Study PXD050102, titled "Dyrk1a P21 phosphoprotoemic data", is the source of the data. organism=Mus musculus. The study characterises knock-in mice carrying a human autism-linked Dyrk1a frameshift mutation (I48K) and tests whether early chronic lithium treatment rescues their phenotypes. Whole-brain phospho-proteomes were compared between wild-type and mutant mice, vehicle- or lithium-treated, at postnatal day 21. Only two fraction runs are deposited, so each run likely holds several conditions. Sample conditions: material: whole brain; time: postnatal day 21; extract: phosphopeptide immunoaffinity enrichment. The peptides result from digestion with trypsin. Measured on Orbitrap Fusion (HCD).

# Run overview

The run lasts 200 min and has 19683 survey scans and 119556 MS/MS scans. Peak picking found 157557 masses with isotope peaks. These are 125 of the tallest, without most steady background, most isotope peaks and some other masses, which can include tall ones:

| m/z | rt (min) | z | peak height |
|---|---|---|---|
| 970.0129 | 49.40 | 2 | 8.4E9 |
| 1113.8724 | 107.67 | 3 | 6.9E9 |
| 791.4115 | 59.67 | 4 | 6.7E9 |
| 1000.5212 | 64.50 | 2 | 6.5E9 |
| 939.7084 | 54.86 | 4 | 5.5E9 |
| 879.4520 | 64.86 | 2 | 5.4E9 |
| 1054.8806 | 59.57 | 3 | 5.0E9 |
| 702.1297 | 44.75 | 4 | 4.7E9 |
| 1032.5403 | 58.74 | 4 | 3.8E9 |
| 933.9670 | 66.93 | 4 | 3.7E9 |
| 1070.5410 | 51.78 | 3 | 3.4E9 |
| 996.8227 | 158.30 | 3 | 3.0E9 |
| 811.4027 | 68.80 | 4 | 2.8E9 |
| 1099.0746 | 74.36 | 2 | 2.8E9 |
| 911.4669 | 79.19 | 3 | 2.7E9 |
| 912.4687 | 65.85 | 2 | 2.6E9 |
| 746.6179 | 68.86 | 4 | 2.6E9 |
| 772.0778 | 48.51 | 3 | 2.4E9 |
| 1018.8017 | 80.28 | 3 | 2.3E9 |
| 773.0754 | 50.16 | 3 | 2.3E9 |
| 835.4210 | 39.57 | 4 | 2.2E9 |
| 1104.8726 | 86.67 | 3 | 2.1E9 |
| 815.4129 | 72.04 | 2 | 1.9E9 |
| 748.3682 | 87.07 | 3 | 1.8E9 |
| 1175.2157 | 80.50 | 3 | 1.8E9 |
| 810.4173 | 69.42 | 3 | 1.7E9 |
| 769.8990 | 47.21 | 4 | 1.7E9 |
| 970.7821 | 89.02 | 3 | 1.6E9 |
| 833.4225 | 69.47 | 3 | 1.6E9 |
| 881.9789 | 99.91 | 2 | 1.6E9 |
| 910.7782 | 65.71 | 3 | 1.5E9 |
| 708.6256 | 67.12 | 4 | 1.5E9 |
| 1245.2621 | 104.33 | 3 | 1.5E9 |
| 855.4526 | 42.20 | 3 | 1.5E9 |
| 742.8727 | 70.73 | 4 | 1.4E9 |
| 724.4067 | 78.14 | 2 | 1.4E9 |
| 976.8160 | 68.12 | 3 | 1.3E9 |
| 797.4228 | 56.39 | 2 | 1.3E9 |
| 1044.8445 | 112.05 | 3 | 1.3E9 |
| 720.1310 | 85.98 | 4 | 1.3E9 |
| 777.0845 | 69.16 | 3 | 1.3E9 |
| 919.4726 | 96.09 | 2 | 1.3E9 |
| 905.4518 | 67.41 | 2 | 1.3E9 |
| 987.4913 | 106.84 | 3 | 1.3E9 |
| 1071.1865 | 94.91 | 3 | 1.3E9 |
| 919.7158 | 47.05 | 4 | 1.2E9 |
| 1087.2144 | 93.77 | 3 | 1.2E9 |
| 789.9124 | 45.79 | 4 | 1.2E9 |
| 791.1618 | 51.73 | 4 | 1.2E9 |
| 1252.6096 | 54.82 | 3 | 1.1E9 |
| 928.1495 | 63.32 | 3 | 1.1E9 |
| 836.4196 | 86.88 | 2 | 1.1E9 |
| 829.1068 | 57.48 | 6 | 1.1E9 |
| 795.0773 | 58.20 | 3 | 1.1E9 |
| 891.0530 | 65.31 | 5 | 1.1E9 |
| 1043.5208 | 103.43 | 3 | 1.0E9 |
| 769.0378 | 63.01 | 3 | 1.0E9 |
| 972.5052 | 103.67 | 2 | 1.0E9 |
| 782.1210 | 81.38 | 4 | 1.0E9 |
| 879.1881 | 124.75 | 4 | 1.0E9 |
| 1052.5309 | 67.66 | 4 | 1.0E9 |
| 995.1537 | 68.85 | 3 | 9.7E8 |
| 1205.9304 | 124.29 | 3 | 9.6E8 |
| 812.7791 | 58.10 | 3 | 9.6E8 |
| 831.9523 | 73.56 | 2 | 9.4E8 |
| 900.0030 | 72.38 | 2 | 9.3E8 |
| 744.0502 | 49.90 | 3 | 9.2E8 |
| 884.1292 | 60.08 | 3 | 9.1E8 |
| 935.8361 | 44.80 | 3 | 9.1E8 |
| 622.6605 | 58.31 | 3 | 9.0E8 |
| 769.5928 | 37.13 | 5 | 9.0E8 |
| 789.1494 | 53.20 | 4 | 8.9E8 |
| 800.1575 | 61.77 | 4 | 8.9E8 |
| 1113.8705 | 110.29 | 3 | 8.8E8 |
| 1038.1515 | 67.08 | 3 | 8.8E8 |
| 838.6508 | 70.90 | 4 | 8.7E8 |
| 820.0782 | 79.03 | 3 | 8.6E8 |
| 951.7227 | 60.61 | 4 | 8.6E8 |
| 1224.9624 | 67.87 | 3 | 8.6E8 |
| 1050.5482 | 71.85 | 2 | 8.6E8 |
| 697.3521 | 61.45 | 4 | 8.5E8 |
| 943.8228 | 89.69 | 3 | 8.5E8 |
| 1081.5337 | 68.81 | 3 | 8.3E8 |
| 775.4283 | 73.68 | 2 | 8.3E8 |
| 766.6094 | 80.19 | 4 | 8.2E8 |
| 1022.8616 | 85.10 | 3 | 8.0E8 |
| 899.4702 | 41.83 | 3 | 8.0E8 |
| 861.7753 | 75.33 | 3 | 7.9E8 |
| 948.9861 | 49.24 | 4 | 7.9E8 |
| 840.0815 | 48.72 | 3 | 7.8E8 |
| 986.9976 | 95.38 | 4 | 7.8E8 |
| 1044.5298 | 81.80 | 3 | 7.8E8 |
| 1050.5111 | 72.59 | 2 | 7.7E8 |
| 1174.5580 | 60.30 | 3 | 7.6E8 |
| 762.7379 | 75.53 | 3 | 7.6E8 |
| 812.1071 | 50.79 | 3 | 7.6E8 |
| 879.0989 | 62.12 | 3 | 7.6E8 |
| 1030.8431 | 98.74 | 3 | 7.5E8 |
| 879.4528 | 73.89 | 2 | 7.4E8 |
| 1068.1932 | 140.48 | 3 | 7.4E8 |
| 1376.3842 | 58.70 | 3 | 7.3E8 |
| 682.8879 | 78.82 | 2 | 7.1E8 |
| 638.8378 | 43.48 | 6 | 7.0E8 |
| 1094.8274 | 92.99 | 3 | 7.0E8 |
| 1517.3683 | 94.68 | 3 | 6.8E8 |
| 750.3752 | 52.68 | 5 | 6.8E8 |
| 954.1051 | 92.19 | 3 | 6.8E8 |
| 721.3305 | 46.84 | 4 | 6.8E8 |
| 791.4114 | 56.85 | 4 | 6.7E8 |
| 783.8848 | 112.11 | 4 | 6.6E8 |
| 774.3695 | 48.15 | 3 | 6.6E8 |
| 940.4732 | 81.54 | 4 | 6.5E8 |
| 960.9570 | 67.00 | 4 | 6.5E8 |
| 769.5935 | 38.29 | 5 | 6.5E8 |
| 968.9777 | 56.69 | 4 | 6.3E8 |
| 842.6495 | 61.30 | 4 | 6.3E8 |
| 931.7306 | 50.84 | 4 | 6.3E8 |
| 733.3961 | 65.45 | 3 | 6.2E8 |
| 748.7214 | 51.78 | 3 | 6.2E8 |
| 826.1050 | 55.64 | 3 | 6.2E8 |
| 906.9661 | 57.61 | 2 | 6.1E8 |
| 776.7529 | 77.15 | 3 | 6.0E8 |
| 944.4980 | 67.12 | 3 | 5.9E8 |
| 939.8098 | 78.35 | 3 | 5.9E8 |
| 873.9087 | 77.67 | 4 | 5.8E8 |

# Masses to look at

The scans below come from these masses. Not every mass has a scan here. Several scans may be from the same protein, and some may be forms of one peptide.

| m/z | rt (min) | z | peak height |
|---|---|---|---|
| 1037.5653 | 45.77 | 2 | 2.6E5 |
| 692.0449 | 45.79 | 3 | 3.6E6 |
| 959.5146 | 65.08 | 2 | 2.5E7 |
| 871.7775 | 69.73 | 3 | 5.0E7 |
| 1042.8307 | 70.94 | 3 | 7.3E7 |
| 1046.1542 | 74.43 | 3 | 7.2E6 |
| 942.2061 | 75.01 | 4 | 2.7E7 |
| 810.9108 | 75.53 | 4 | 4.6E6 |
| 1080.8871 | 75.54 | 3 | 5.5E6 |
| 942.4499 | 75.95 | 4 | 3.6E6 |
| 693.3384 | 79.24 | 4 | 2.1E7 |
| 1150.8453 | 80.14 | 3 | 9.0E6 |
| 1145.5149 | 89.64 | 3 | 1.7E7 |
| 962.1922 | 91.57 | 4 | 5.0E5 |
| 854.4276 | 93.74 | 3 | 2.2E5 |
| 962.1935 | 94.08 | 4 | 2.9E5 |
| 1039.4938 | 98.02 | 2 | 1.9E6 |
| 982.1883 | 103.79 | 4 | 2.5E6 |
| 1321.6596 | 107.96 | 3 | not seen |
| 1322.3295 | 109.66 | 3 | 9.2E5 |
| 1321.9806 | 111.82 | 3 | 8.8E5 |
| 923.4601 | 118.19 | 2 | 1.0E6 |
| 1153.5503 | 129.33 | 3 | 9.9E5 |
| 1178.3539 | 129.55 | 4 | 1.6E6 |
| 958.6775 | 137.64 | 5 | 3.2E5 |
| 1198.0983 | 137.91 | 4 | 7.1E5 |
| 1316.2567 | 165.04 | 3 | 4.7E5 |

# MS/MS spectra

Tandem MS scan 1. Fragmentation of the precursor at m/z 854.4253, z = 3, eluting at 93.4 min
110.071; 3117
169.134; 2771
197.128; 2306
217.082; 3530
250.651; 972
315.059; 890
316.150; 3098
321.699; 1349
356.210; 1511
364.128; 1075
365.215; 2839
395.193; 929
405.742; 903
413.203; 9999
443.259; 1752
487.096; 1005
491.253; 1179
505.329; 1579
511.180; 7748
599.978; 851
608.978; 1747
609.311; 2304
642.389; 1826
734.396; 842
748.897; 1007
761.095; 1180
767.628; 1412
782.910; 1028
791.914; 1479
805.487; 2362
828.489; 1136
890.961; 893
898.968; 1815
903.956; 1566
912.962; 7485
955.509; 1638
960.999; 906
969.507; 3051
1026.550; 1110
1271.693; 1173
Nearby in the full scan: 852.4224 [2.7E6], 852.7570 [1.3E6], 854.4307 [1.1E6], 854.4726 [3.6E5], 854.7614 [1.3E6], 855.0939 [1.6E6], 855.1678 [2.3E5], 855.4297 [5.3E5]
Peptide call: [TMTpro]-SLHSVGLTGDSHSQNILPVS[Phospho]E
How sure: near certain, 99%
Other contenders: n/a
Protein: G-protein coupled receptor 26 (Gpr26, Q8BZA7)
Ion assignments: y2 +S[Phospho]E = 315.059, y4 +PV = 511.180, b2 +[TMTpro]-SL = 505.329, b3 +H = 642.389, b3 2+ = 321.699, b4 2+ +S = 365.215, b5 +V = 828.489, b6 2+ +G = 443.259, b10 = 1271.693, b13 2+ +SHS = 791.914, b15 2+ +QN = 912.962, b16 2+ +I = 969.507, y2-H3PO4 = 217.082, y3-H3PO4 = 316.150, y4-H3PO4 = 413.203, b4-H2O 2+ = 356.210, b5-H2O 2+ = 405.742, b13-H2O 2+ = 782.910, b15-H2O 2+ = 903.956, b16-NH3 2+ = 960.999, PV-CO internal = 169.134, PV internal = 197.128, PVS[Phospho] internal = 364.128, imm H = 110.071

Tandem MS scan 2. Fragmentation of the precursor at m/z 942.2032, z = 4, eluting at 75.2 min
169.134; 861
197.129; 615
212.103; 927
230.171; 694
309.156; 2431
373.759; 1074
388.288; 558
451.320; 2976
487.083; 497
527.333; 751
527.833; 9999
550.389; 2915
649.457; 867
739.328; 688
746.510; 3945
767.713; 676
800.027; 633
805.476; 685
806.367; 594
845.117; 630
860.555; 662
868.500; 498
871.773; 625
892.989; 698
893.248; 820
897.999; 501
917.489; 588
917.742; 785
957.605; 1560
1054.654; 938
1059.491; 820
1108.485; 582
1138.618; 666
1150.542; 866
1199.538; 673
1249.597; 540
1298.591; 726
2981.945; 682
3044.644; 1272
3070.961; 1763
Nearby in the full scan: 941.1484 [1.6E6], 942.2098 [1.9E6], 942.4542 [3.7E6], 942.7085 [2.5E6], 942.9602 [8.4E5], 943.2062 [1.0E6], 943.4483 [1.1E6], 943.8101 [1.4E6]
Peptide call: [TMTpro]-QK[TMTpro]SNS[Phospho]QC[Carbamidomethyl]DS[Phospho]HDEEISPTPPNPVVK[TMTpro]
How sure: long shot, 15%
Other contenders: [TMTpro]-QK[TMTpro]S[Phospho]NSQC[Carbamidomethyl]DS[Phospho]HDEEISPTPPNPVVK[TMTpro], long shot, 15%; [TMTpro]-QK[TMTpro]SNSQC[Carbamidomethyl]DSHDEEIS[Phospho]PT[Phospho]PPNPVVK[TMTpro], long shot, 15%; [TMTpro]-QK[TMTpro]S[Phospho]NS[Phospho]QC[Carbamidomethyl]DSHDEEISPTPPNPVVK[TMTpro], long shot, 10%
The doubt is over which residue is modified.
Protein: cAMP-dependent protein kinase type I-beta regulatory subunit (Prkar1b, P12849), if the peptide is right
Ion assignments for the first candidate: y1 +K[TMTpro] = 451.320, y2 +V = 550.389, y3 +V = 649.457, y4 +P = 746.510, y4 2+ = 373.759, y5 +N = 860.555, y6 +P = 957.605, y7 +P = 1054.654, y7 2+ = 527.833, b13-H3PO4 2+ = 1108.485, PV-CO internal = 169.134, PV internal = 197.129, PN internal = 212.103, PPN internal = 309.156

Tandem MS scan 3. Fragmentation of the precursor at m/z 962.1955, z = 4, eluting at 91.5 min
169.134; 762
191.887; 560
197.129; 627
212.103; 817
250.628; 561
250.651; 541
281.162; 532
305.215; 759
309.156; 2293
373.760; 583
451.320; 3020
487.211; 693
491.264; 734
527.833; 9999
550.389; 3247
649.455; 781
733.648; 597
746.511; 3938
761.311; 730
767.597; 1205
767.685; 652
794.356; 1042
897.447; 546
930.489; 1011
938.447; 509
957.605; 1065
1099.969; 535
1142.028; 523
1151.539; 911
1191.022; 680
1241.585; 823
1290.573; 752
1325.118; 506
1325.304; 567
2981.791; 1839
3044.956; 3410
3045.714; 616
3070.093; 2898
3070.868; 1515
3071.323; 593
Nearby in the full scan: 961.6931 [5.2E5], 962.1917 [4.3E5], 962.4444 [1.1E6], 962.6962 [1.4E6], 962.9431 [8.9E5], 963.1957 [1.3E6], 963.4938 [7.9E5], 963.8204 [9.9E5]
Peptide call: [TMTpro]-QK[TMTpro]SNSQC[Carbamidomethyl]DS[Phospho]HDEEIS[Phospho]PT[Phospho]PPNPVVK[TMTpro]
How sure: long shot, 15%
Other contenders: [TMTpro]-QK[TMTpro]SNS[Phospho]QC[Carbamidomethyl]DSHDEEIS[Phospho]PT[Phospho]PPNPVVK[TMTpro], long shot, 15%; [TMTpro]-QK[TMTpro]S[Phospho]NSQC[Carbamidomethyl]DSHDEEIS[Phospho]PT[Phospho]PPNPVVK[TMTpro], long shot, 10%; [TMTpro]-QK[TMTpro]SNS[Phospho]QC[Carbamidomethyl]DS[Phospho]HDEEIS[Phospho]PTPPNPVVK[TMTpro], long shot, 10%
The doubt is over which residue is modified.
Protein: cAMP-dependent protein kinase type I-beta regulatory subunit (Prkar1b, P12849), if the peptide is right
Ion assignments for the first candidate: y1 +K[TMTpro] = 451.320, y2 +V = 550.389, y3 +V = 649.455, y4 +P = 746.511, y4 2+ = 373.760, y6 +PN = 957.605, y7 2+ +P = 527.833, PV-CO internal = 169.134, PV internal = 197.129, PN internal = 212.103, PPN internal = 309.156, intact tag = 305.215

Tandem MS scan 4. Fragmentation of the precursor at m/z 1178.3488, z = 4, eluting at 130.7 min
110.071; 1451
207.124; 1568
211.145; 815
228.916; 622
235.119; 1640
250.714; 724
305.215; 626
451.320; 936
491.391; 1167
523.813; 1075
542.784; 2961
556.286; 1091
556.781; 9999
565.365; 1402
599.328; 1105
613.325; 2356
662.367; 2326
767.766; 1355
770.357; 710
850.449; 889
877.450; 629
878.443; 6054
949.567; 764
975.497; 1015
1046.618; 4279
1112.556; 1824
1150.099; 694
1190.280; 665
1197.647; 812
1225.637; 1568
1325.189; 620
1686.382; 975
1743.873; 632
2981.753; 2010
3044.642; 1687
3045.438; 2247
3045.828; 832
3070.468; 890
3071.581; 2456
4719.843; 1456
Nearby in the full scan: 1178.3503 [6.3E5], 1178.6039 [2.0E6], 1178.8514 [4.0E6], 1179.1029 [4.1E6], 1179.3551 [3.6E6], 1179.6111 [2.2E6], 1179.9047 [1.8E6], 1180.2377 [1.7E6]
Peptide call: [TMTpro]-IEDSQ[Deamidated]PHIPLIDDT[Phospho]DLEEDAALK[TMTpro]QNSSPPSSLNK[TMTpro]
How sure: very likely, 90%
Other contenders: n/a
Protein: Plasma membrane calcium-transporting ATPase 2 (Atp2b2, Q9R0K7)
Ion assignments: y1 +K[TMTpro] = 451.320, y2 +N = 565.365, y6 = 949.567, y7 +P = 1046.618, y7 2+ = 523.813, b3 +[TMTpro]-IED = 662.367, b5 +SQ[Deamidated] = 878.443, b6 +P = 975.497, b7 +H = 1112.556, b7 2+ = 556.781, b8 +I = 1225.637, b8 2+ = 613.325, a5 = 850.449, a8 = 1197.647, PH-CO internal = 207.124, IP internal = 211.145, PH internal = 235.119, imm H = 110.071, intact tag = 305.215

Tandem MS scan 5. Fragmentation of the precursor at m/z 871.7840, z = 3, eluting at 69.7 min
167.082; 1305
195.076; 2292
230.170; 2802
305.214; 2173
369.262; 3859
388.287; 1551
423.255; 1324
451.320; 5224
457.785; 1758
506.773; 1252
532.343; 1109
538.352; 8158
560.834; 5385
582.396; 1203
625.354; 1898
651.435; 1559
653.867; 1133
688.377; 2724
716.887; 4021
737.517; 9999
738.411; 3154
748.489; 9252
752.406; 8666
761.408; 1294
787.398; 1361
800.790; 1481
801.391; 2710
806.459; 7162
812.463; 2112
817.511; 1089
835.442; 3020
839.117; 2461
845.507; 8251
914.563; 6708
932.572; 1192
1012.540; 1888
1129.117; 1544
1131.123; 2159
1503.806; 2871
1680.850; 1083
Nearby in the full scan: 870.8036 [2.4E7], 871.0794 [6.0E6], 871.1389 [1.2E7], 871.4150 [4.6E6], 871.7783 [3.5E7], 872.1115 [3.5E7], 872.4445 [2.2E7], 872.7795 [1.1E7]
Peptide call: none found

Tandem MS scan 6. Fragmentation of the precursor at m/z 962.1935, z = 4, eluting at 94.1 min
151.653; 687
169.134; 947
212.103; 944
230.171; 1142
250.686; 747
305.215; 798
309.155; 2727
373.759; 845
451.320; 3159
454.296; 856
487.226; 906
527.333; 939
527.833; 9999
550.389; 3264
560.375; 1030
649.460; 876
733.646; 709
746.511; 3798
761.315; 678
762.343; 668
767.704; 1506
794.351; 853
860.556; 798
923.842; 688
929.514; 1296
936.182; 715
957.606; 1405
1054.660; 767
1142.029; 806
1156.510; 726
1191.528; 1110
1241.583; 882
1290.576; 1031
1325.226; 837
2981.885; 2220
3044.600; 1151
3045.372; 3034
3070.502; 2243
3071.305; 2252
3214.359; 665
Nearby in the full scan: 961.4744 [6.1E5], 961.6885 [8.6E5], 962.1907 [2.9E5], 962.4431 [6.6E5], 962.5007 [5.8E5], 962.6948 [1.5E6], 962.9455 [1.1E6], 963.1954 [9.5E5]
Peptide call: [TMTpro]-QK[TMTpro]SNSQC[Carbamidomethyl]DS[Phospho]HDEEIS[Phospho]PT[Phospho]PPNPVVK[TMTpro]
How sure: long shot, 15%
Other contenders: [TMTpro]-QK[TMTpro]SNS[Phospho]QC[Carbamidomethyl]DSHDEEIS[Phospho]PT[Phospho]PPNPVVK[TMTpro], long shot, 15%; [TMTpro]-QK[TMTpro]S[Phospho]NSQC[Carbamidomethyl]DSHDEEIS[Phospho]PT[Phospho]PPNPVVK[TMTpro], long shot, 10%; [TMTpro]-QK[TMTpro]SNS[Phospho]QC[Carbamidomethyl]DS[Phospho]HDEEIS[Phospho]PTPPNPVVK[TMTpro], long shot, 10%
The doubt is over which residue is modified.
Protein: cAMP-dependent protein kinase type I-beta regulatory subunit (Prkar1b, P12849), if the peptide is right
Ion assignments for the first candidate: y1 +K[TMTpro] = 451.320, y2 +V = 550.389, y3 +V = 649.460, y4 +P = 746.511, y4 2+ = 373.759, y5 +N = 860.556, y6 +P = 957.606, y7 +P = 1054.660, y7 2+ = 527.833, PN internal = 212.103, PPN internal = 309.155, intact tag = 305.215

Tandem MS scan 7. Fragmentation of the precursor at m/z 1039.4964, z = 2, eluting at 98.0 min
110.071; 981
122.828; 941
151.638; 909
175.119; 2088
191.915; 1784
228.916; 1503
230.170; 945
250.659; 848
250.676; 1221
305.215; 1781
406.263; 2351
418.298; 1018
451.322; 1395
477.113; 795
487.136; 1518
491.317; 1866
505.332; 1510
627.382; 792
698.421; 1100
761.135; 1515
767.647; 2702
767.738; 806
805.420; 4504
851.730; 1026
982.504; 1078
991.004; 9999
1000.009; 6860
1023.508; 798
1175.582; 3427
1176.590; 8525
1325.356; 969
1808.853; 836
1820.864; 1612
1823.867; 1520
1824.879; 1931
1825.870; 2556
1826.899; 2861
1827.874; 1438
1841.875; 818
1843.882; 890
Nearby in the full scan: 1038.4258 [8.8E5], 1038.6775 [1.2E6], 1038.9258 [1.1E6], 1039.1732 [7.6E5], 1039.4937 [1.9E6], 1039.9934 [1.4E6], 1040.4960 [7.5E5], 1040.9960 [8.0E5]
Peptide call: [TMTpro]-TVC[Carbamidomethyl]GT[Phospho]PGYC[Carbamidomethyl]APEILR
How sure: very likely, 90%
Other contenders: n/a
Protein: Calcium/calmodulin-dependent protein kinase type IV (Camk4, P08414)
Ion assignments: y1 +R = 175.119, y5 = 627.382, y6 +A = 698.421, y10 = 1175.582, b1 +[TMTpro]-T = 406.263, b2 +V = 505.332, b5-H3PO4 = 805.420, intact tag = 305.215

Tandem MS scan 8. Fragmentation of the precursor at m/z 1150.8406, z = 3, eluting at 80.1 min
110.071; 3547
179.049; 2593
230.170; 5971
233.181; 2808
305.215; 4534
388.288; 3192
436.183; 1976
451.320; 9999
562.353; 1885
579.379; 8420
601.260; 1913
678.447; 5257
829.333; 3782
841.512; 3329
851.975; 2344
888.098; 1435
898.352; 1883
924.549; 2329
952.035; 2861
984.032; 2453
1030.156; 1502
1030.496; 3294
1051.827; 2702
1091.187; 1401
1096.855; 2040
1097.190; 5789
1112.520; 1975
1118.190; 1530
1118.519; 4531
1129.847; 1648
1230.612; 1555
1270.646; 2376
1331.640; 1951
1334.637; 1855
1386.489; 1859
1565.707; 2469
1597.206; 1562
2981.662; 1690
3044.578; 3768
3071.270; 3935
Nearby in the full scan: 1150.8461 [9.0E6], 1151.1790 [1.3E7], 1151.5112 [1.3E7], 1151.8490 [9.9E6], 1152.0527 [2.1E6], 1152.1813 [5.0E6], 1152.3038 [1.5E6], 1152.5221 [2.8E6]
Peptide call: [Acetyl]-ASPSC[Carbamidomethyl]FHS[Phospho]EDEDSLK[TMTpro]GC[Carbamidomethyl]EM[Oxidation]YVQK[TMTpro]
How sure: toss-up, 45%
Other contenders: [Acetyl]-AS[Phospho]PSC[Carbamidomethyl]FHSEDEDSLK[TMTpro]GC[Carbamidomethyl]EM[Oxidation]YVQK[TMTpro], long shot, 35%; [Acetyl]-ASPS[Phospho]C[Carbamidomethyl]FHSEDEDSLK[TMTpro]GC[Carbamidomethyl]EM[Oxidation]YVQK[TMTpro], long shot, 5%
The doubt is over which residue is modified.
Protein: cAMP-dependent protein kinase type I-beta regulatory subunit (Prkar1b, P12849)
Ion assignments for the first candidate: y1 +K[TMTpro] = 451.320, y2 +Q = 579.379, y3 +V = 678.447, y4 +Y = 841.512, y8 = 1334.637, y11 2+ +SLK[TMTpro] = 984.032, b7 = 829.333, y2-NH3 = 562.353, y5-CH4SO = 924.549, y8-CH4SO = 1270.646, y11-CH4SO 2+ = 952.035, b8-H3PO4 = 898.352, b12-H3PO4 = 1386.489, parent-H3PO4 3+ = 1118.190, imm H = 110.071, intact tag = 305.215, parent-H3PO4 3+ isotope = 1118.519

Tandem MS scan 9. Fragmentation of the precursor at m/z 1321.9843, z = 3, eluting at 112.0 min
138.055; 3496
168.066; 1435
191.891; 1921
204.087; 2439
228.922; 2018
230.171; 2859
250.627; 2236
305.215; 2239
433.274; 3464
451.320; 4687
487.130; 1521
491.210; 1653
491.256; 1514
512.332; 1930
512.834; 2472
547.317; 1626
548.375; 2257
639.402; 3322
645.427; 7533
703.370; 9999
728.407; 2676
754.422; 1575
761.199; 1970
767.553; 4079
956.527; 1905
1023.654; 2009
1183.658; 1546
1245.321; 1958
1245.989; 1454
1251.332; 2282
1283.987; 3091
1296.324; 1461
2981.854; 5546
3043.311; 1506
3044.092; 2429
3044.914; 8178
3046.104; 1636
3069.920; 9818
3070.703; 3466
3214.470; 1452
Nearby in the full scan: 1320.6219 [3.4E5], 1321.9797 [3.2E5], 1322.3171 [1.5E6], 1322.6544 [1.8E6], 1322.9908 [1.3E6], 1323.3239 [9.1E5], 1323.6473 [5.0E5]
Peptide call: [TMTpro]-QNSS[Phospho]PPSS[Phospho]LNK[TMTpro]NNSAIDSGINLTTDTSK[TMTpro] as its M+1 isotope
How sure: long shot, 15%
Other contenders: [TMTpro]-QNSS[Phospho]PPSSLNK[TMTpro]NNS[Phospho]AIDSGINLTTDTSK[TMTpro] as its M+1 isotope, long shot, 15%; [TMTpro]-QNSS[Phospho]PPS[Phospho]SLNK[TMTpro]NNSAIDSGINLTTDTSK[TMTpro] as its M+1 isotope, long shot, 15%; [TMTpro]-QNSS[Phospho]PPSSLNK[TMTpro]NNSAIDS[Phospho]GINLTTDTSK[TMTpro] as its M+1 isotope, long shot, 10%
The doubt is over which residue is modified.
Protein: Plasma membrane calcium-transporting ATPase 2 (Atp2b2, Q9R0K7), if the peptide is right
Ion assignments for the first candidate: y1 +K[TMTpro] = 451.320, y3 +TS = 639.402, y4 +D = 754.422, y6 +TT = 956.527, y8 +NL = 1183.658, b1 +[TMTpro]-Q = 433.274, b2 +N = 547.317, b4-H3PO4 = 703.370, intact tag = 305.215

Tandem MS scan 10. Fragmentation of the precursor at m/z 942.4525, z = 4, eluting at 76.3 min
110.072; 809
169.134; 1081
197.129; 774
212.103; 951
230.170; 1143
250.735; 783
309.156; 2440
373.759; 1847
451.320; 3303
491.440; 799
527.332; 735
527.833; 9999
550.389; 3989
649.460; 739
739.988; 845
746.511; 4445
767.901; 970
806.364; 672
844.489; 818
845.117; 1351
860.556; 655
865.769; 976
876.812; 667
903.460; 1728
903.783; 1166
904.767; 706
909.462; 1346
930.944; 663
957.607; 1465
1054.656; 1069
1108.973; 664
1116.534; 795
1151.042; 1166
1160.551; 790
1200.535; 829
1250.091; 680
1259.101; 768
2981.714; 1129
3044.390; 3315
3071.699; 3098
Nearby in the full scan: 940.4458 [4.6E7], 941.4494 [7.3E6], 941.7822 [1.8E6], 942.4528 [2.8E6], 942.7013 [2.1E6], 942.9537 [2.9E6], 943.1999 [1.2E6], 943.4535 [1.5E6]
Peptide call: [TMTpro]-QK[TMTpro]SNS[Phospho]QC[Carbamidomethyl]DSHDEEIS[Phospho]PTPPNPVVK[TMTpro] as its M+1 isotope
How sure: long shot, 15%
Other contenders: [TMTpro]-QK[TMTpro]SNSQC[Carbamidomethyl]DS[Phospho]HDEEIS[Phospho]PTPPNPVVK[TMTpro] as its M+1 isotope, long shot, 15%; [TMTpro]-QK[TMTpro]S[Phospho]NSQC[Carbamidomethyl]DSHDEEIS[Phospho]PTPPNPVVK[TMTpro] as its M+1 isotope, long shot, 15%; [TMTpro]-QK[TMTpro]SNSQC[Carbamidomethyl]DSHDEEIS[Phospho]PT[Phospho]PPNPVVK[TMTpro] as its M+1 isotope, long shot, 15%
The doubt is over which residue is modified.
Protein: cAMP-dependent protein kinase type I-beta regulatory subunit (Prkar1b, P12849), if the peptide is right
Ion assignments for the first candidate: y1 +K[TMTpro] = 451.320, y2 +V = 550.389, y3 +V = 649.460, y4 +P = 746.511, y4 2+ = 373.759, y5 +N = 860.556, y6 +P = 957.607, y7 +P = 1054.656, y7 2+ = 527.833, b13-NH3 2+ = 1108.973, PV-CO internal = 169.134, PV internal = 197.129, PN internal = 212.103, PPN internal = 309.156, imm H = 110.072

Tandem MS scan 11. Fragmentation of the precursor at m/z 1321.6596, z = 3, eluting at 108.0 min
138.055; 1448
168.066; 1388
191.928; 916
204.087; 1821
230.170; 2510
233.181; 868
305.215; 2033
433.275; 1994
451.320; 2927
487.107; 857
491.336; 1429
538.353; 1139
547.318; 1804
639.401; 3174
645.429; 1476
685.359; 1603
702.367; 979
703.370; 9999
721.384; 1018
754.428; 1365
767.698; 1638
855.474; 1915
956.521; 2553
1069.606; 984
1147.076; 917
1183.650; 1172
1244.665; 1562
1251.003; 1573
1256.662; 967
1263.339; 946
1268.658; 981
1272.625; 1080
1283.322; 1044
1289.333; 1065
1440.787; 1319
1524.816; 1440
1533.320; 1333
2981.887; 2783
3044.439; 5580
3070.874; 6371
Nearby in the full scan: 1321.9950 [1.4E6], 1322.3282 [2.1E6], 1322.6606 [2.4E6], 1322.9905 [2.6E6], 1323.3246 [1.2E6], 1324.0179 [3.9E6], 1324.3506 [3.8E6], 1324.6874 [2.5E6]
Peptide call: [TMTpro]-QNSSPPS[Phospho]SLNK[TMTpro]NNS[Phospho]AIDSGINLTTDTSK[TMTpro]
How sure: long shot, 15%
Other contenders: [TMTpro]-QNSSPPS[Phospho]S[Phospho]LNK[TMTpro]NNSAIDSGINLTTDTSK[TMTpro], long shot, 15%; [TMTpro]-QNSSPPSS[Phospho]LNK[TMTpro]NNS[Phospho]AIDSGINLTTDTSK[TMTpro], long shot, 15%; [TMTpro]-QNSS[Phospho]PPSSLNK[TMTpro]NNS[Phospho]AIDSGINLTTDTSK[TMTpro], long shot, 10%
The doubt is over which residue is modified.
Protein: Plasma membrane calcium-transporting ATPase 2 (Atp2b2, Q9R0K7), if the peptide is right
Ion assignments for the first candidate: y1 +K[TMTpro] = 451.320, y2 +S = 538.353, y3 +T = 639.401, y4 +D = 754.428, y5 +T = 855.474, y6 +T = 956.521, y7 +L = 1069.606, y8 +N = 1183.650, y11 +SGI = 1440.787, b1 +[TMTpro]-Q = 433.275, b2 +N = 547.318, b4 +SS = 721.384, b4-H2O = 703.370, intact tag = 305.215

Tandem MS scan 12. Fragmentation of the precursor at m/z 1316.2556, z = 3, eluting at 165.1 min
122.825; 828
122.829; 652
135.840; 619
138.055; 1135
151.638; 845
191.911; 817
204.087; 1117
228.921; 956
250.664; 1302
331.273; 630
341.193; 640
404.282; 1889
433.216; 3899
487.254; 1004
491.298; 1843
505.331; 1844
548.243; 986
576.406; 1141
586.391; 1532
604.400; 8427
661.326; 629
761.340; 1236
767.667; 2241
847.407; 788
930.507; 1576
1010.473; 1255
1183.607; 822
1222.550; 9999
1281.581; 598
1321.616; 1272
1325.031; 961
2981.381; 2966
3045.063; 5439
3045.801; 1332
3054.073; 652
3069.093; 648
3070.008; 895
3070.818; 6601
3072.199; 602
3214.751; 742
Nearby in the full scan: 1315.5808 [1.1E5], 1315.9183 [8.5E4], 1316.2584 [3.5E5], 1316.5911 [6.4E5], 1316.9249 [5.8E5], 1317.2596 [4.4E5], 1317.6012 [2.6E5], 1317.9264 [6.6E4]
Peptide call: [TMTpro]-VTVPS[Phospho]C[Carbamidomethyl]PSS[Phospho]PC[Carbamidomethyl]SSVTASTENLVPDYWIDGSNR
How sure: long shot, 30%
Other contenders: [TMTpro]-VTVPSC[Carbamidomethyl]PS[Phospho]S[Phospho]PC[Carbamidomethyl]SSVTASTENLVPDYWIDGSNR, long shot, 15%; [TMTpro]-VTVPS[Phospho]C[Carbamidomethyl]PS[Phospho]SPC[Carbamidomethyl]SSVTASTENLVPDYWIDGSNR, long shot, 5%
The doubt is over which residue is modified.
Protein: Calcium/calmodulin-dependent protein kinase type IV (Camk4, P08414), if the peptide is right
Ion assignments for the first candidate: y4 = 433.216, y5 +D = 548.243, y6 +I = 661.326, y7 +W = 847.407, y8 +Y = 1010.473, y10 +PD = 1222.550, y11 +V = 1321.616, b1 +[TMTpro]-V = 404.282, b2 +T = 505.331, b3 +V = 604.400, b3-H2O = 586.391, b6-H3PO4 = 930.507, b9-H3PO4 = 1281.581, a3 = 576.406

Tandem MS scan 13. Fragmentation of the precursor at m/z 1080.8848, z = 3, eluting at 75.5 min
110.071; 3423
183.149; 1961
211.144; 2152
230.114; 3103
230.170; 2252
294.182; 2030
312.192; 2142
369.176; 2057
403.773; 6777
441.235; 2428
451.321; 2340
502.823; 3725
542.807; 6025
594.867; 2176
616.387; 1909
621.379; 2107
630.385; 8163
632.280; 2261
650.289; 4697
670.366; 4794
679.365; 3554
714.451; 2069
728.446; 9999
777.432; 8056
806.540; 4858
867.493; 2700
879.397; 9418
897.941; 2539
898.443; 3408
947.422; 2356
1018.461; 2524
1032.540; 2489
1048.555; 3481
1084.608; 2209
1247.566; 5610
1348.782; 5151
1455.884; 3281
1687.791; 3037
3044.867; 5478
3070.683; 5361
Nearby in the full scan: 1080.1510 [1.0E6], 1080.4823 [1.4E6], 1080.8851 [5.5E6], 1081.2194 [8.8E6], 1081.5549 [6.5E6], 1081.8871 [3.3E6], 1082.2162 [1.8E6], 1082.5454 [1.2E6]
Peptide call: [TMTpro]-RQS[Phospho]STADAPEAQHEPGITITEWK[TMTpro]
How sure: long shot, 25%
Other contenders: [TMTpro]-RQSS[Phospho]TADAPEAQHEPGITITEWK[TMTpro], long shot, 25%; [TMTpro]-RQSST[Phospho]ADAPEAQHEPGITITEWK[TMTpro], long shot, 15%
The doubt is over which residue is modified.
Protein: Phosphorylase b kinase regulatory subunit beta (Phkb, Q7TSH2), if the peptide is right
Ion assignments for the first candidate: y1 +K[TMTpro] = 451.321, y4 +TEW = 867.493, y9 = 1348.782, b7-H3PO4 = 1032.540, b14-H3PO4 2+ = 897.941, imm H = 110.071, b14-H3PO4 2+ isotope = 898.443

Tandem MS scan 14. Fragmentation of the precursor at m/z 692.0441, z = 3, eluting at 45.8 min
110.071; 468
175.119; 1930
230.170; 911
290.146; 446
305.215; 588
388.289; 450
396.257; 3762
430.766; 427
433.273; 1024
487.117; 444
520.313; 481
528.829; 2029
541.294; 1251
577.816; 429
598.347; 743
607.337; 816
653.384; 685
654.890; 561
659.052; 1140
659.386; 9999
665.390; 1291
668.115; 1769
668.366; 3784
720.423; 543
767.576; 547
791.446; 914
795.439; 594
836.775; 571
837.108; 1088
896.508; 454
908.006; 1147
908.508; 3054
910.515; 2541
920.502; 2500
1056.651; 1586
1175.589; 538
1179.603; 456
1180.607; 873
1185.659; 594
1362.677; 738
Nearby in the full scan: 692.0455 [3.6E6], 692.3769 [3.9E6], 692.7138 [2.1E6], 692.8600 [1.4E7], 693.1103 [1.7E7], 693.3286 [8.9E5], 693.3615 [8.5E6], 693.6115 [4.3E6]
Peptide call: [TMTpro]-QSSLAEPVS[Phospho]PSK[TMTpro]R
How sure: very likely, 95%
Other contenders: n/a
Protein: A-kinase anchor protein 10, mitochondrial (Akap10, O88845)
Ion assignments: y1 +R = 175.119, y4 2+ +PSK[TMTpro] = 396.257, y7 2+ +PVS[Phospho] = 577.816, b1 +[TMTpro]-Q = 433.273, b3 +SS = 607.337, b4 +L = 720.423, b6 +AE = 920.502, y5-H3PO4 2+ = 430.766, y7-H3PO4 = 1056.651, y7-H3PO4 2+ = 528.829, parent-H3PO4 3+ = 659.386, intact tag = 305.215

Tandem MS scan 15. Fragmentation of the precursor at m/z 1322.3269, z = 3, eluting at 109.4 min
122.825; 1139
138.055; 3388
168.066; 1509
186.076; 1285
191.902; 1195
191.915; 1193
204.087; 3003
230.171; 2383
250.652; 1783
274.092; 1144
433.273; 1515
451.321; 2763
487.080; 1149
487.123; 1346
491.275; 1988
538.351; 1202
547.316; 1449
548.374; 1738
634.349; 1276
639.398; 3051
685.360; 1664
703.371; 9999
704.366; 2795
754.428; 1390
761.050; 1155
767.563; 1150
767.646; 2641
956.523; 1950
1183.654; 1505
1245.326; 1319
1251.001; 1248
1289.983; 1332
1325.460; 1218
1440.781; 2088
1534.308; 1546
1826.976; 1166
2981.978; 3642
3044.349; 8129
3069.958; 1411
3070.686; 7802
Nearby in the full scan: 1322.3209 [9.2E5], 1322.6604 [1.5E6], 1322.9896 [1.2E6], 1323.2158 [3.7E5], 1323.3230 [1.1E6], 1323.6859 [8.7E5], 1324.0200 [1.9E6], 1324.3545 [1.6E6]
Peptide call: [TMTpro]-QNSS[Phospho]PPSS[Phospho]LNK[TMTpro]NNSAIDSGINLTTDTSK[TMTpro] as its M+2 isotope
How sure: long shot, 30%
Other contenders: [TMTpro]-QNSS[Phospho]PPS[Phospho]SLNK[TMTpro]NNSAIDSGINLTTDTSK[TMTpro] as its M+2 isotope, long shot, 30%; [TMTpro]-QNSS[Phospho]PPSSLNK[TMTpro]NNS[Phospho]AIDSGINLTTDTSK[TMTpro] as its M+2 isotope, long shot, 10%; [TMTpro]-QNSS[Phospho]PPS[Phospho]SLNK[TMTpro]NN[Deamidated]SAIDSGINLTTDTSK[TMTpro] as its M+1 isotope, long shot, 5%
Protein: Plasma membrane calcium-transporting ATPase 2 (Atp2b2, Q9R0K7), if the peptide is right
Ion assignments for the first candidate: y1 +K[TMTpro] = 451.321, y2 +S = 538.351, y3 +T = 639.398, y4 +D = 754.428, y6 +TT = 956.523, y8 +NL = 1183.654, y11 +SGI = 1440.781, y15 = 1826.976, b1 +[TMTpro]-Q = 433.273, b2 +N = 547.316, b3 +S = 634.349, b4-H3PO4 = 703.371

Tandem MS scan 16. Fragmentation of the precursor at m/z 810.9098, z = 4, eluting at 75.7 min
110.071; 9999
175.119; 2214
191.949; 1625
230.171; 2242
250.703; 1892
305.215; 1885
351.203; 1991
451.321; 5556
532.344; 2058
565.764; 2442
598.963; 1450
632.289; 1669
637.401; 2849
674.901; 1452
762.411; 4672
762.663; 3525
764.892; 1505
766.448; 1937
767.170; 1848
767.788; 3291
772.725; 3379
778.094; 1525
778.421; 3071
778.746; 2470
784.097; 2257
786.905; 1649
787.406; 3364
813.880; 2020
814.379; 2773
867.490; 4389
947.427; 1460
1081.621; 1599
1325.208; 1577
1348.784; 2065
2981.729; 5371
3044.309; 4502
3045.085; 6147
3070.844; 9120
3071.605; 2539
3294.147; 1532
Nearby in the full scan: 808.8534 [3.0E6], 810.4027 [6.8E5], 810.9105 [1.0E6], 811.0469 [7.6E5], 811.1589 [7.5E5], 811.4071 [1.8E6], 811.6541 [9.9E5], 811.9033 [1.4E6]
Peptide call: [TMTpro]-RQSS[Phospho]TADAPEAQHEPGITITEWK[TMTpro]
How sure: toss-up, 40%
Other contenders: [TMTpro]-RQSST[Phospho]ADAPEAQHEPGITITEWK[TMTpro], long shot, 25%; [TMTpro]-RQS[Phospho]STADAPEAQHEPGITITEWK[TMTpro], long shot, 25%
The doubt is over which residue is modified.
Protein: Phosphorylase b kinase regulatory subunit beta (Phkb, Q7TSH2)
Ion assignments for the first candidate: y1 +K[TMTpro] = 451.321, y2 +W = 637.401, y3 +E = 766.448, y4 +T = 867.490, y6 +TI = 1081.621, y9 +PGI = 1348.784, y9 2+ = 674.901, b7 2+ = 565.764, b12 2+ = 813.880, b12-H3PO4 2+ = 764.892, imm H = 110.071, intact tag = 305.215, b12 2+ isotope = 814.379

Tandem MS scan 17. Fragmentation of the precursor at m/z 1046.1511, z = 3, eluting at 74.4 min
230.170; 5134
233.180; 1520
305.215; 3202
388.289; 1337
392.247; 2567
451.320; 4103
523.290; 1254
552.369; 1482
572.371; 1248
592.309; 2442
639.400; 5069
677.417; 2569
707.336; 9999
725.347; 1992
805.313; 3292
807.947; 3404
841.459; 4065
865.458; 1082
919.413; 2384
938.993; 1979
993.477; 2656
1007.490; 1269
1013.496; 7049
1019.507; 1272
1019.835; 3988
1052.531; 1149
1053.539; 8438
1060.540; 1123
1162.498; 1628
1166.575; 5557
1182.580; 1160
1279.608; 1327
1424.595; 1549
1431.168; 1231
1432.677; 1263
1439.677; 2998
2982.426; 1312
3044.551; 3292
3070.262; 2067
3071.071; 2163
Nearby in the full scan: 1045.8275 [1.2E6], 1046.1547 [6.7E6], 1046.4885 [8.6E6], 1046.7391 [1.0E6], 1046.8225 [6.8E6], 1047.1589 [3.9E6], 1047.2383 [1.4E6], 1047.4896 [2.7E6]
Peptide call: [TMTpro]-SMS[Phospho]DPDQDFDK[TMTpro]EPDSDSTK[TMTpro]
How sure: near certain, 99%
Other contenders: n/a
Protein: Serine/threonine-protein kinase MRCK beta (Cdc42bpb, Q7TT50)
Ion assignments: y1 +K[TMTpro] = 451.320, y2 +T = 552.369, y3 +S = 639.400, y5 +SD = 841.459, y7 +PD = 1053.539, y8 +E = 1182.580, y9 2+ +K[TMTpro] = 807.947, y10 2+ +D = 865.458, y11 2+ +F = 938.993, y13 2+ +QD = 1060.540, y15 2+ +PD = 1166.575, b1 +[TMTpro]-S = 392.247, b2 +M = 523.290, b4 +S[Phospho]D = 805.313, b3-H3PO4 = 592.309, b4-H3PO4 = 707.336, b6-H3PO4 = 919.413, b8-H3PO4 = 1162.498, b10-H3PO4 = 1424.595, b12-H3PO4 2+ = 993.477, parent-H3PO4 3+ = 1013.496, intact tag = 305.215

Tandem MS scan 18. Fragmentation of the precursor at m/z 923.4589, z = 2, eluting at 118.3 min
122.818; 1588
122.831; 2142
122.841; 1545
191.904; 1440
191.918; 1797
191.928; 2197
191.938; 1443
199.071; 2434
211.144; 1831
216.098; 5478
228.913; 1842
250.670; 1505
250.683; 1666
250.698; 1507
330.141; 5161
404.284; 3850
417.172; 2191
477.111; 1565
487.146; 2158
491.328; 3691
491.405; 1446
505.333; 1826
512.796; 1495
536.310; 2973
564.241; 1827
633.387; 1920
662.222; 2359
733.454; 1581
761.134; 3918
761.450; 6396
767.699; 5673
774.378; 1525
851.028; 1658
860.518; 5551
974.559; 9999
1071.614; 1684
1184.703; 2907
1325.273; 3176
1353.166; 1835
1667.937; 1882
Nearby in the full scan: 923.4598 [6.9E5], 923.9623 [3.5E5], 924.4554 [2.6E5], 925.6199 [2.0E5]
Peptide call: [TMTpro]-VTQQVNPIFSNS[Phospho]Q
How sure: near certain, 98%
Other contenders: n/a
Protein: GMP reductase 2 (Gmpr2, Q99L27)
Ion assignments: y5 = 662.222, b1 +[TMTpro]-V = 404.284, b2 +T = 505.333, b3 +Q = 633.387, b4 +Q = 761.450, b5 +V = 860.518, b6 +N = 974.559, b7 +P = 1071.614, b8 +I = 1184.703, y2-H3PO4 = 216.098, y3-H3PO4 = 330.141, y4-H3PO4 = 417.172, y5-H3PO4 = 564.241, y7-H3PO4 = 774.378, a4 = 733.454, PI internal = 211.144

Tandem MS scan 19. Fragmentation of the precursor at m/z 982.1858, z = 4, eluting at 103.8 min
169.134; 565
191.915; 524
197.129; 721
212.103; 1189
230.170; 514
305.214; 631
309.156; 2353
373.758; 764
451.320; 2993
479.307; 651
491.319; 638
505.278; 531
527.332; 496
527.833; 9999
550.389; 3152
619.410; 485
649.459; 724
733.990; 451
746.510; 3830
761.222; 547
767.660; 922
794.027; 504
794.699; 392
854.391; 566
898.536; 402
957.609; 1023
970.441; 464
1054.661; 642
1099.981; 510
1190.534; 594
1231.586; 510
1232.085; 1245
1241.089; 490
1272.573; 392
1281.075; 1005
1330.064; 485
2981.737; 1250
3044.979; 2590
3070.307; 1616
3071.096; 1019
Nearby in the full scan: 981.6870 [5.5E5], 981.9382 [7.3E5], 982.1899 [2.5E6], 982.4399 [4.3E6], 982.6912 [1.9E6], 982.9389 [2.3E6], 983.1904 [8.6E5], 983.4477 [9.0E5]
Peptide call: [TMTpro]-QK[TMTpro]SNS[Phospho]QC[Carbamidomethyl]DS[Phospho]HDEEIS[Phospho]PT[Phospho]PPNPVVK[TMTpro]
How sure: long shot, 20%
Other contenders: [TMTpro]-QK[TMTpro]S[Phospho]NSQC[Carbamidomethyl]DS[Phospho]HDEEIS[Phospho]PT[Phospho]PPNPVVK[TMTpro], long shot, 20%; [TMTpro]-QK[TMTpro]S[Phospho]NS[Phospho]QC[Carbamidomethyl]DS[Phospho]HDEEIS[Phospho]PTPPNPVVK[TMTpro], long shot, 20%; [TMTpro]-QK[TMTpro]S[Phospho]NS[Phospho]QC[Carbamidomethyl]DSHDEEIS[Phospho]PT[Phospho]PPNPVVK[TMTpro], long shot, 20%
The doubt is over which residue is modified.
Protein: cAMP-dependent protein kinase type I-beta regulatory subunit (Prkar1b, P12849), if the peptide is right
Ion assignments for the first candidate: y1 +K[TMTpro] = 451.320, y2 +V = 550.389, y3 +V = 649.459, y4 +P = 746.510, y4 2+ = 373.758, y6 +PN = 957.609, y6 2+ = 479.307, y7 +P = 1054.661, y7 2+ = 527.833, PV-CO internal = 169.134, PV internal = 197.129, PN internal = 212.103, PPN internal = 309.156, PPNPV internal = 505.278, intact tag = 305.214

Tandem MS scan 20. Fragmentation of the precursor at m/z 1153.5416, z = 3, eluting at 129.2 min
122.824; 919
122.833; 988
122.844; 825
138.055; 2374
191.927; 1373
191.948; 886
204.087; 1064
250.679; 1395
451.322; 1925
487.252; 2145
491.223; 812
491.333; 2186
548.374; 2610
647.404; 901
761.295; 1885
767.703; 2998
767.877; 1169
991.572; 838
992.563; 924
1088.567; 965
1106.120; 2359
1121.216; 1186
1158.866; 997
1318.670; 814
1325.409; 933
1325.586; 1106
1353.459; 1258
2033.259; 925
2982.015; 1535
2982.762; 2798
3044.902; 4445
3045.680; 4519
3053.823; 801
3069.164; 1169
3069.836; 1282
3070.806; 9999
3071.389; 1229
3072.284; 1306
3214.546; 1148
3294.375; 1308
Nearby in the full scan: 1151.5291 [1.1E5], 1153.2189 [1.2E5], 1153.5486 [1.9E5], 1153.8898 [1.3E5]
Peptide call: unassigned

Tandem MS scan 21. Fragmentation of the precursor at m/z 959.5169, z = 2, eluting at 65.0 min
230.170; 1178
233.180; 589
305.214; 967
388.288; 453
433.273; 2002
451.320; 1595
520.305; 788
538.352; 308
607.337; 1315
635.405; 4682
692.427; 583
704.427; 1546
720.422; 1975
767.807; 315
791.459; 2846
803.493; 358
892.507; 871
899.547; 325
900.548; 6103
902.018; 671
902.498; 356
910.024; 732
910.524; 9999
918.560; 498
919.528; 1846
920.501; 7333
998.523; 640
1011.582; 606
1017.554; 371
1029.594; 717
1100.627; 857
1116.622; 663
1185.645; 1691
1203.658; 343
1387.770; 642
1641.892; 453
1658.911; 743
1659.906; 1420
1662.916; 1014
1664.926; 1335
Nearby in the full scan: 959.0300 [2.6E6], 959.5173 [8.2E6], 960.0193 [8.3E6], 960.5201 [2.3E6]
Relative to scan 14, the neutral mass is about 156.09 Da lighter. The peaks in common include scan 14's b1, b3, b4 and b6.
Peptide call: [TMTpro]-QSSLAEPVS[Phospho]PSK[TMTpro]
How sure: near certain, 99%
Other contenders: n/a
Protein: A-kinase anchor protein 10, mitochondrial (Akap10, O88845)
Ion assignments: y1 +K[TMTpro] = 451.320, y2 +S = 538.352, y3 +P = 635.405, y6 +PVS[Phospho] = 998.523, b1 +[TMTpro]-Q = 433.273, b2 +S = 520.305, b3 +S = 607.337, b4 +L = 720.422, b5 +A = 791.459, b6 +E = 920.501, b7 +P = 1017.554, b8 +V = 1116.622, y4-H3PO4 = 704.427, y5-H3PO4 = 803.493, y6-H3PO4 = 900.548, y7-H3PO4 = 1029.594, y8-H3PO4 = 1100.627, y11-H3PO4 = 1387.770, b6-H2O = 902.498, b9-H3PO4 = 1185.645, a4 = 692.427, a6 = 892.507, parent-H3PO4 2+ = 910.524, intact tag = 305.214

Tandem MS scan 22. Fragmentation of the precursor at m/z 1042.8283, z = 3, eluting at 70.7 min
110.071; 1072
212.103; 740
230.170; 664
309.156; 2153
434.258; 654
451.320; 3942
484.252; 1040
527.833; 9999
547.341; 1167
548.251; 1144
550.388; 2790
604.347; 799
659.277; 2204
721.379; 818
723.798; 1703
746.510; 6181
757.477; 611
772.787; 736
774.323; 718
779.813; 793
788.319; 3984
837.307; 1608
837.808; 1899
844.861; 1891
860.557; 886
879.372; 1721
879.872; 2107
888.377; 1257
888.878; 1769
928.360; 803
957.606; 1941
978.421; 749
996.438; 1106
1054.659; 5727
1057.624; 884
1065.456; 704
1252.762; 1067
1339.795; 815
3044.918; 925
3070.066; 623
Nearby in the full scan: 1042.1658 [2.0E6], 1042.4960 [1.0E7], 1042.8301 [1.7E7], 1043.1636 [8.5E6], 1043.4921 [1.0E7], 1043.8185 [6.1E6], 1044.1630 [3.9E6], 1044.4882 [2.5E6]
Peptide call: [TMTpro]-SNSQC[Carbamidomethyl]DS[Phospho]HDEEISPTPPNPVVK[TMTpro] as its M+1 isotope
How sure: very likely, 95%
Other contenders: n/a
Protein: cAMP-dependent protein kinase type I-beta regulatory subunit (Prkar1b, P12849)
Ion assignments: y1 +K[TMTpro] = 451.320, y2 +V = 550.388, y4 +PV = 746.510, y5 +N = 860.557, y6 +P = 957.606, y7 +P = 1054.659, y7 2+ = 527.833, y9 +PT = 1252.762, y10 +S = 1339.795, b4 = 721.379, b6 +C[Carbamidomethyl]D = 996.438, b10 2+ = 772.787, b11 2+ +E = 837.307, b6-H2O = 978.421, b7-H3PO4 = 1065.456, b9-H3PO4 2+ = 659.277, b10-H3PO4 2+ = 723.798, b11-H3PO4 2+ = 788.319, b12-H3PO4 2+ = 844.861, b13-H3PO4 2+ = 888.377, b13-H2O 2+ = 928.360, PN internal = 212.103, PPN internal = 309.156, PPNPVV internal = 604.347, imm H = 110.071, b11 2+ isotope = 837.808, b13-H3PO4 2+ isotope = 888.878

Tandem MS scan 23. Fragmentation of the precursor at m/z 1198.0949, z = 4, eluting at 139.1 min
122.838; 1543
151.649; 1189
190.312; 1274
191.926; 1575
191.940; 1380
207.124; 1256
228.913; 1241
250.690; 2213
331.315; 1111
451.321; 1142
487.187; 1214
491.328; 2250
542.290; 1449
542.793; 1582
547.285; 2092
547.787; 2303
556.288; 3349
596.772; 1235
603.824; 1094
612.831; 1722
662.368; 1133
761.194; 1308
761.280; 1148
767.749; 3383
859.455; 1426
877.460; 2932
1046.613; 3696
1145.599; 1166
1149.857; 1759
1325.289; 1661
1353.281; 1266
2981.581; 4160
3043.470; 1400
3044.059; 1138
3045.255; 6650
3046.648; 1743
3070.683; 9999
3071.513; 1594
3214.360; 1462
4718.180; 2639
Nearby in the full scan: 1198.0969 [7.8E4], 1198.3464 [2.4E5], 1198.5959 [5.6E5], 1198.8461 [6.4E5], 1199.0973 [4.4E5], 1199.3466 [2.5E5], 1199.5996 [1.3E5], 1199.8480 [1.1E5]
Peptide call: [TMTpro]-IEDSQPHIPLIDDTDLEEDAALK[TMTpro]QNS[Phospho]S[Phospho]PPSSLNK[TMTpro]
How sure: long shot, 25%
Other contenders: [TMTpro]-IEDSQPHIPLIDDT[Phospho]DLEEDAALK[TMTpro]QNSS[Phospho]PPSSLNK[TMTpro], long shot, 25%; [TMTpro]-IEDSQPHIPLIDDT[Phospho]DLEEDAALK[TMTpro]QNS[Phospho]SPPSSLNK[TMTpro], long shot, 5%
The doubt is over which residue is modified.
Protein: Plasma membrane calcium-transporting ATPase 2 (Atp2b2, Q9R0K7), if the peptide is right
Ion assignments for the first candidate: y1 +K[TMTpro] = 451.321, y7 = 1046.613, b3 +[TMTpro]-IED = 662.368, b5 +SQ = 877.460, b7 2+ +PH = 556.288, b8 2+ +I = 612.831, b5-H2O = 859.455, b7-H2O 2+ = 547.285, b8-H2O 2+ = 603.824, b7-H2O 2+ isotope = 547.787

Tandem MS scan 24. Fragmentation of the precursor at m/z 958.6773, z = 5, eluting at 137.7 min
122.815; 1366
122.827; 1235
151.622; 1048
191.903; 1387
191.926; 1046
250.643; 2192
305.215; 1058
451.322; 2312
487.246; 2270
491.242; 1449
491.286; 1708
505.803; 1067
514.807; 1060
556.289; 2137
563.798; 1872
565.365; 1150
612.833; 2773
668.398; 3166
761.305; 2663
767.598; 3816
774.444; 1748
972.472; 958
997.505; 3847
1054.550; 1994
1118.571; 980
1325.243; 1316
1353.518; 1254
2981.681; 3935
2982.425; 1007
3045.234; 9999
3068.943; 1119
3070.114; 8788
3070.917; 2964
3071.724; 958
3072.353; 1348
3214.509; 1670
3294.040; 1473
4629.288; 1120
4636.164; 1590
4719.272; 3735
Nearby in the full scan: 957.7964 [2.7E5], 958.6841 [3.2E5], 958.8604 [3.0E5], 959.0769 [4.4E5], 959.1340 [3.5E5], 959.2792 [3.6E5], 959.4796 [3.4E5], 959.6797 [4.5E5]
Peptide call: [TMTpro]-IEDSQPHIPLIDDTDLEEDAALK[TMTpro]QNSS[Phospho]PPSS[Phospho]LNK[TMTpro]
How sure: long shot, 30%
Other contenders: [TMTpro]-IEDSQPHIPLIDDTDLEEDAALK[TMTpro]QNSS[Phospho]PPS[Phospho]SLNK[TMTpro], long shot, 20%
The doubt is over which residue is modified.
Protein: Plasma membrane calcium-transporting ATPase 2 (Atp2b2, Q9R0K7), if the peptide is right
Ion assignments for the first candidate: y1 +K[TMTpro] = 451.322, y2 +N = 565.365, y7 2+ = 563.798, b7 2+ = 556.289, b8 2+ +I = 612.833, b11 2+ +PLI = 774.444, b15 2+ = 997.505, b17 2+ +LE = 1118.571, y7-H3PO4 2+ = 514.807, intact tag = 305.215

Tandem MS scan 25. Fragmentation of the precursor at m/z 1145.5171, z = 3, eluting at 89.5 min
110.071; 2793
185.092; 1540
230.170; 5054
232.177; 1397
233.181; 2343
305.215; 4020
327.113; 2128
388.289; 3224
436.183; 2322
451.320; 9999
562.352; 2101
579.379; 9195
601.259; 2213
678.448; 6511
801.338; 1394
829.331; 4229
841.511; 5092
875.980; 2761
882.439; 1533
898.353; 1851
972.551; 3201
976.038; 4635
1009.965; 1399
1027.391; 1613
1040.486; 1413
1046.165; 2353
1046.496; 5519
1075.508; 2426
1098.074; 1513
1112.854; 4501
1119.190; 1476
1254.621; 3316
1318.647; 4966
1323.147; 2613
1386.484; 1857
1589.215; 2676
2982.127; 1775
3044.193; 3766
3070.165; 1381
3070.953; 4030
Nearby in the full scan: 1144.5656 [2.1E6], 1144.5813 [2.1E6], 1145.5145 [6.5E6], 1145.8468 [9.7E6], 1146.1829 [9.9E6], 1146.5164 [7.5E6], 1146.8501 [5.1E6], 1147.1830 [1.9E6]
Peptide call: [Acetyl]-ASPSC[Carbamidomethyl]FHS[Phospho]EDEDSLK[TMTpro]GC[Carbamidomethyl]EMYVQK[TMTpro]
How sure: near certain, 98%
Other contenders: n/a
Protein: cAMP-dependent protein kinase type I-beta regulatory subunit (Prkar1b, P12849)
Ion assignments: y1 +K[TMTpro] = 451.320, y2 +Q = 579.379, y3 +V = 678.448, y4 +Y = 841.511, y5 +M = 972.551, y8 +GC[Carbamidomethyl]E = 1318.647, y9 2+ +K[TMTpro] = 875.980, y11 2+ +SL = 976.038, y13 2+ +ED = 1098.074, b7 = 829.331, y2-NH3 = 562.352, y16-H3PO4 2+ = 1254.621, y17-H3PO4 2+ = 1323.147, b8-H3PO4 = 898.353, b9-H3PO4 = 1027.391, b12-H3PO4 = 1386.484, b15-H3PO4 2+ = 1009.965, a7 = 801.338, parent-H3PO4 3+ = 1112.854, SP internal = 185.092, imm H = 110.071, intact tag = 305.215

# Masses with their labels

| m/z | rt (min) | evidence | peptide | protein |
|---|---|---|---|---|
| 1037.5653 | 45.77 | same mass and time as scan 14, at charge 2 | [TMTpro]-QSSLAEPVS[Phospho]PSK[TMTpro]R | Akap10 |
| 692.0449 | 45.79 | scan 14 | [TMTpro]-QSSLAEPVS[Phospho]PSK[TMTpro]R | Akap10 |
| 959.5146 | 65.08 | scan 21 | [TMTpro]-QSSLAEPVS[Phospho]PSK[TMTpro] | Akap10 |
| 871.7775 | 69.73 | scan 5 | unknown | - |
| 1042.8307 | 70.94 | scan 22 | [TMTpro]-SNSQC[Carbamidomethyl]DS[Phospho]HDEEISPTPPNPVVK[TMTpro] as its M+1 isotope | Prkar1b |
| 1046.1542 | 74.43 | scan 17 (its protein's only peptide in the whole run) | [TMTpro]-SMS[Phospho]DPDQDFDK[TMTpro]EPDSDSTK[TMTpro] | Cdc42bpb (rests on one peptide) |
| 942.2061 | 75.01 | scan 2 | [TMTpro]-QK[TMTpro]SNS[Phospho]QC[Carbamidomethyl]DS[Phospho]HDEEISPTPPNPVVK[TMTpro] (only a guess) | Prkar1b, if the peptide is right |
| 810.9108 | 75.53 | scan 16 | [TMTpro]-RQSS[Phospho]TADAPEAQHEPGITITEWK[TMTpro] (site uncertain) | Phkb |
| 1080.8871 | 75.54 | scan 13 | [TMTpro]-RQS[Phospho]STADAPEAQHEPGITITEWK[TMTpro] (only a guess) | Phkb, if the peptide is right |
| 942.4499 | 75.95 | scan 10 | [TMTpro]-QK[TMTpro]SNS[Phospho]QC[Carbamidomethyl]DSHDEEIS[Phospho]PTPPNPVVK[TMTpro] as its M+1 isotope (only a guess) | Prkar1b, if the peptide is right |
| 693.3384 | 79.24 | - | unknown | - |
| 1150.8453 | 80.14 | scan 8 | [Acetyl]-ASPSC[Carbamidomethyl]FHS[Phospho]EDEDSLK[TMTpro]GC[Carbamidomethyl]EM[Oxidation]YVQK[TMTpro] (site uncertain) | Prkar1b |
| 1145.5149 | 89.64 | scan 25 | [Acetyl]-ASPSC[Carbamidomethyl]FHS[Phospho]EDEDSLK[TMTpro]GC[Carbamidomethyl]EMYVQK[TMTpro] | Prkar1b |
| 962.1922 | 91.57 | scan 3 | [TMTpro]-QK[TMTpro]SNSQC[Carbamidomethyl]DS[Phospho]HDEEIS[Phospho]PT[Phospho]PPNPVVK[TMTpro] (only a guess) | Prkar1b, if the peptide is right |
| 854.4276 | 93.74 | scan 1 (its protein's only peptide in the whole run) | [TMTpro]-SLHSVGLTGDSHSQNILPVS[Phospho]E | Gpr26 (rests on one peptide) |
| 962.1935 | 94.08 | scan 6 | [TMTpro]-QK[TMTpro]SNSQC[Carbamidomethyl]DS[Phospho]HDEEIS[Phospho]PT[Phospho]PPNPVVK[TMTpro] (only a guess) | Prkar1b, if the peptide is right |
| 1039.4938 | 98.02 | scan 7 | [TMTpro]-TVC[Carbamidomethyl]GT[Phospho]PGYC[Carbamidomethyl]APEILR | Camk4 |
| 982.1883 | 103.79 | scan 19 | [TMTpro]-QK[TMTpro]SNS[Phospho]QC[Carbamidomethyl]DS[Phospho]HDEEIS[Phospho]PT[Phospho]PPNPVVK[TMTpro] (only a guess) | Prkar1b, if the peptide is right |
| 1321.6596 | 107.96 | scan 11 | [TMTpro]-QNSSPPS[Phospho]SLNK[TMTpro]NNS[Phospho]AIDSGINLTTDTSK[TMTpro] (only a guess) | Atp2b2, if the peptide is right |
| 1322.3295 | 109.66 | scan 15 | [TMTpro]-QNSS[Phospho]PPSS[Phospho]LNK[TMTpro]NNSAIDSGINLTTDTSK[TMTpro] as its M+2 isotope (only a guess) | Atp2b2, if the peptide is right |
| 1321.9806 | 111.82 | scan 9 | [TMTpro]-QNSS[Phospho]PPSS[Phospho]LNK[TMTpro]NNSAIDSGINLTTDTSK[TMTpro] as its M+1 isotope (only a guess) | Atp2b2, if the peptide is right |
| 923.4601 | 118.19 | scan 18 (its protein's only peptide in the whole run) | [TMTpro]-VTQQVNPIFSNS[Phospho]Q | Gmpr2 (rests on one peptide) |
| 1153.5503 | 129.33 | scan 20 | unknown | - |
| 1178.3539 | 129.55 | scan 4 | [TMTpro]-IEDSQ[Deamidated]PHIPLIDDT[Phospho]DLEEDAALK[TMTpro]QNSSPPSSLNK[TMTpro] | Atp2b2 |
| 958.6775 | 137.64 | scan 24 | [TMTpro]-IEDSQPHIPLIDDTDLEEDAALK[TMTpro]QNSS[Phospho]PPSS[Phospho]LNK[TMTpro] (only a guess) | Atp2b2, if the peptide is right |
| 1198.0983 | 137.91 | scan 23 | [TMTpro]-IEDSQPHIPLIDDTDLEEDAALK[TMTpro]QNS[Phospho]S[Phospho]PPSSLNK[TMTpro] (only a guess) | Atp2b2, if the peptide is right |
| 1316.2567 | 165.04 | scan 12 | [TMTpro]-VTVPS[Phospho]C[Carbamidomethyl]PSS[Phospho]PC[Carbamidomethyl]SSVTASTENLVPDYWIDGSNR (only a guess) | Camk4, if the peptide is right |

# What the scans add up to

- Scans 8, 22 and 25: 2 peptides of cAMP-dependent protein kinase type I-beta regulatory subunit (Prkar1b, P12849). These scans cover residues 2-24 and 71-92 of its 381 residues. Scans 2, 3, 6, 10 and 19 may belong here too.
- Scans 14 and 21: 2 peptides of A-kinase anchor protein 10, mitochondrial (Akap10, O88845). These scans cover residues 179-191 of its 662 residues.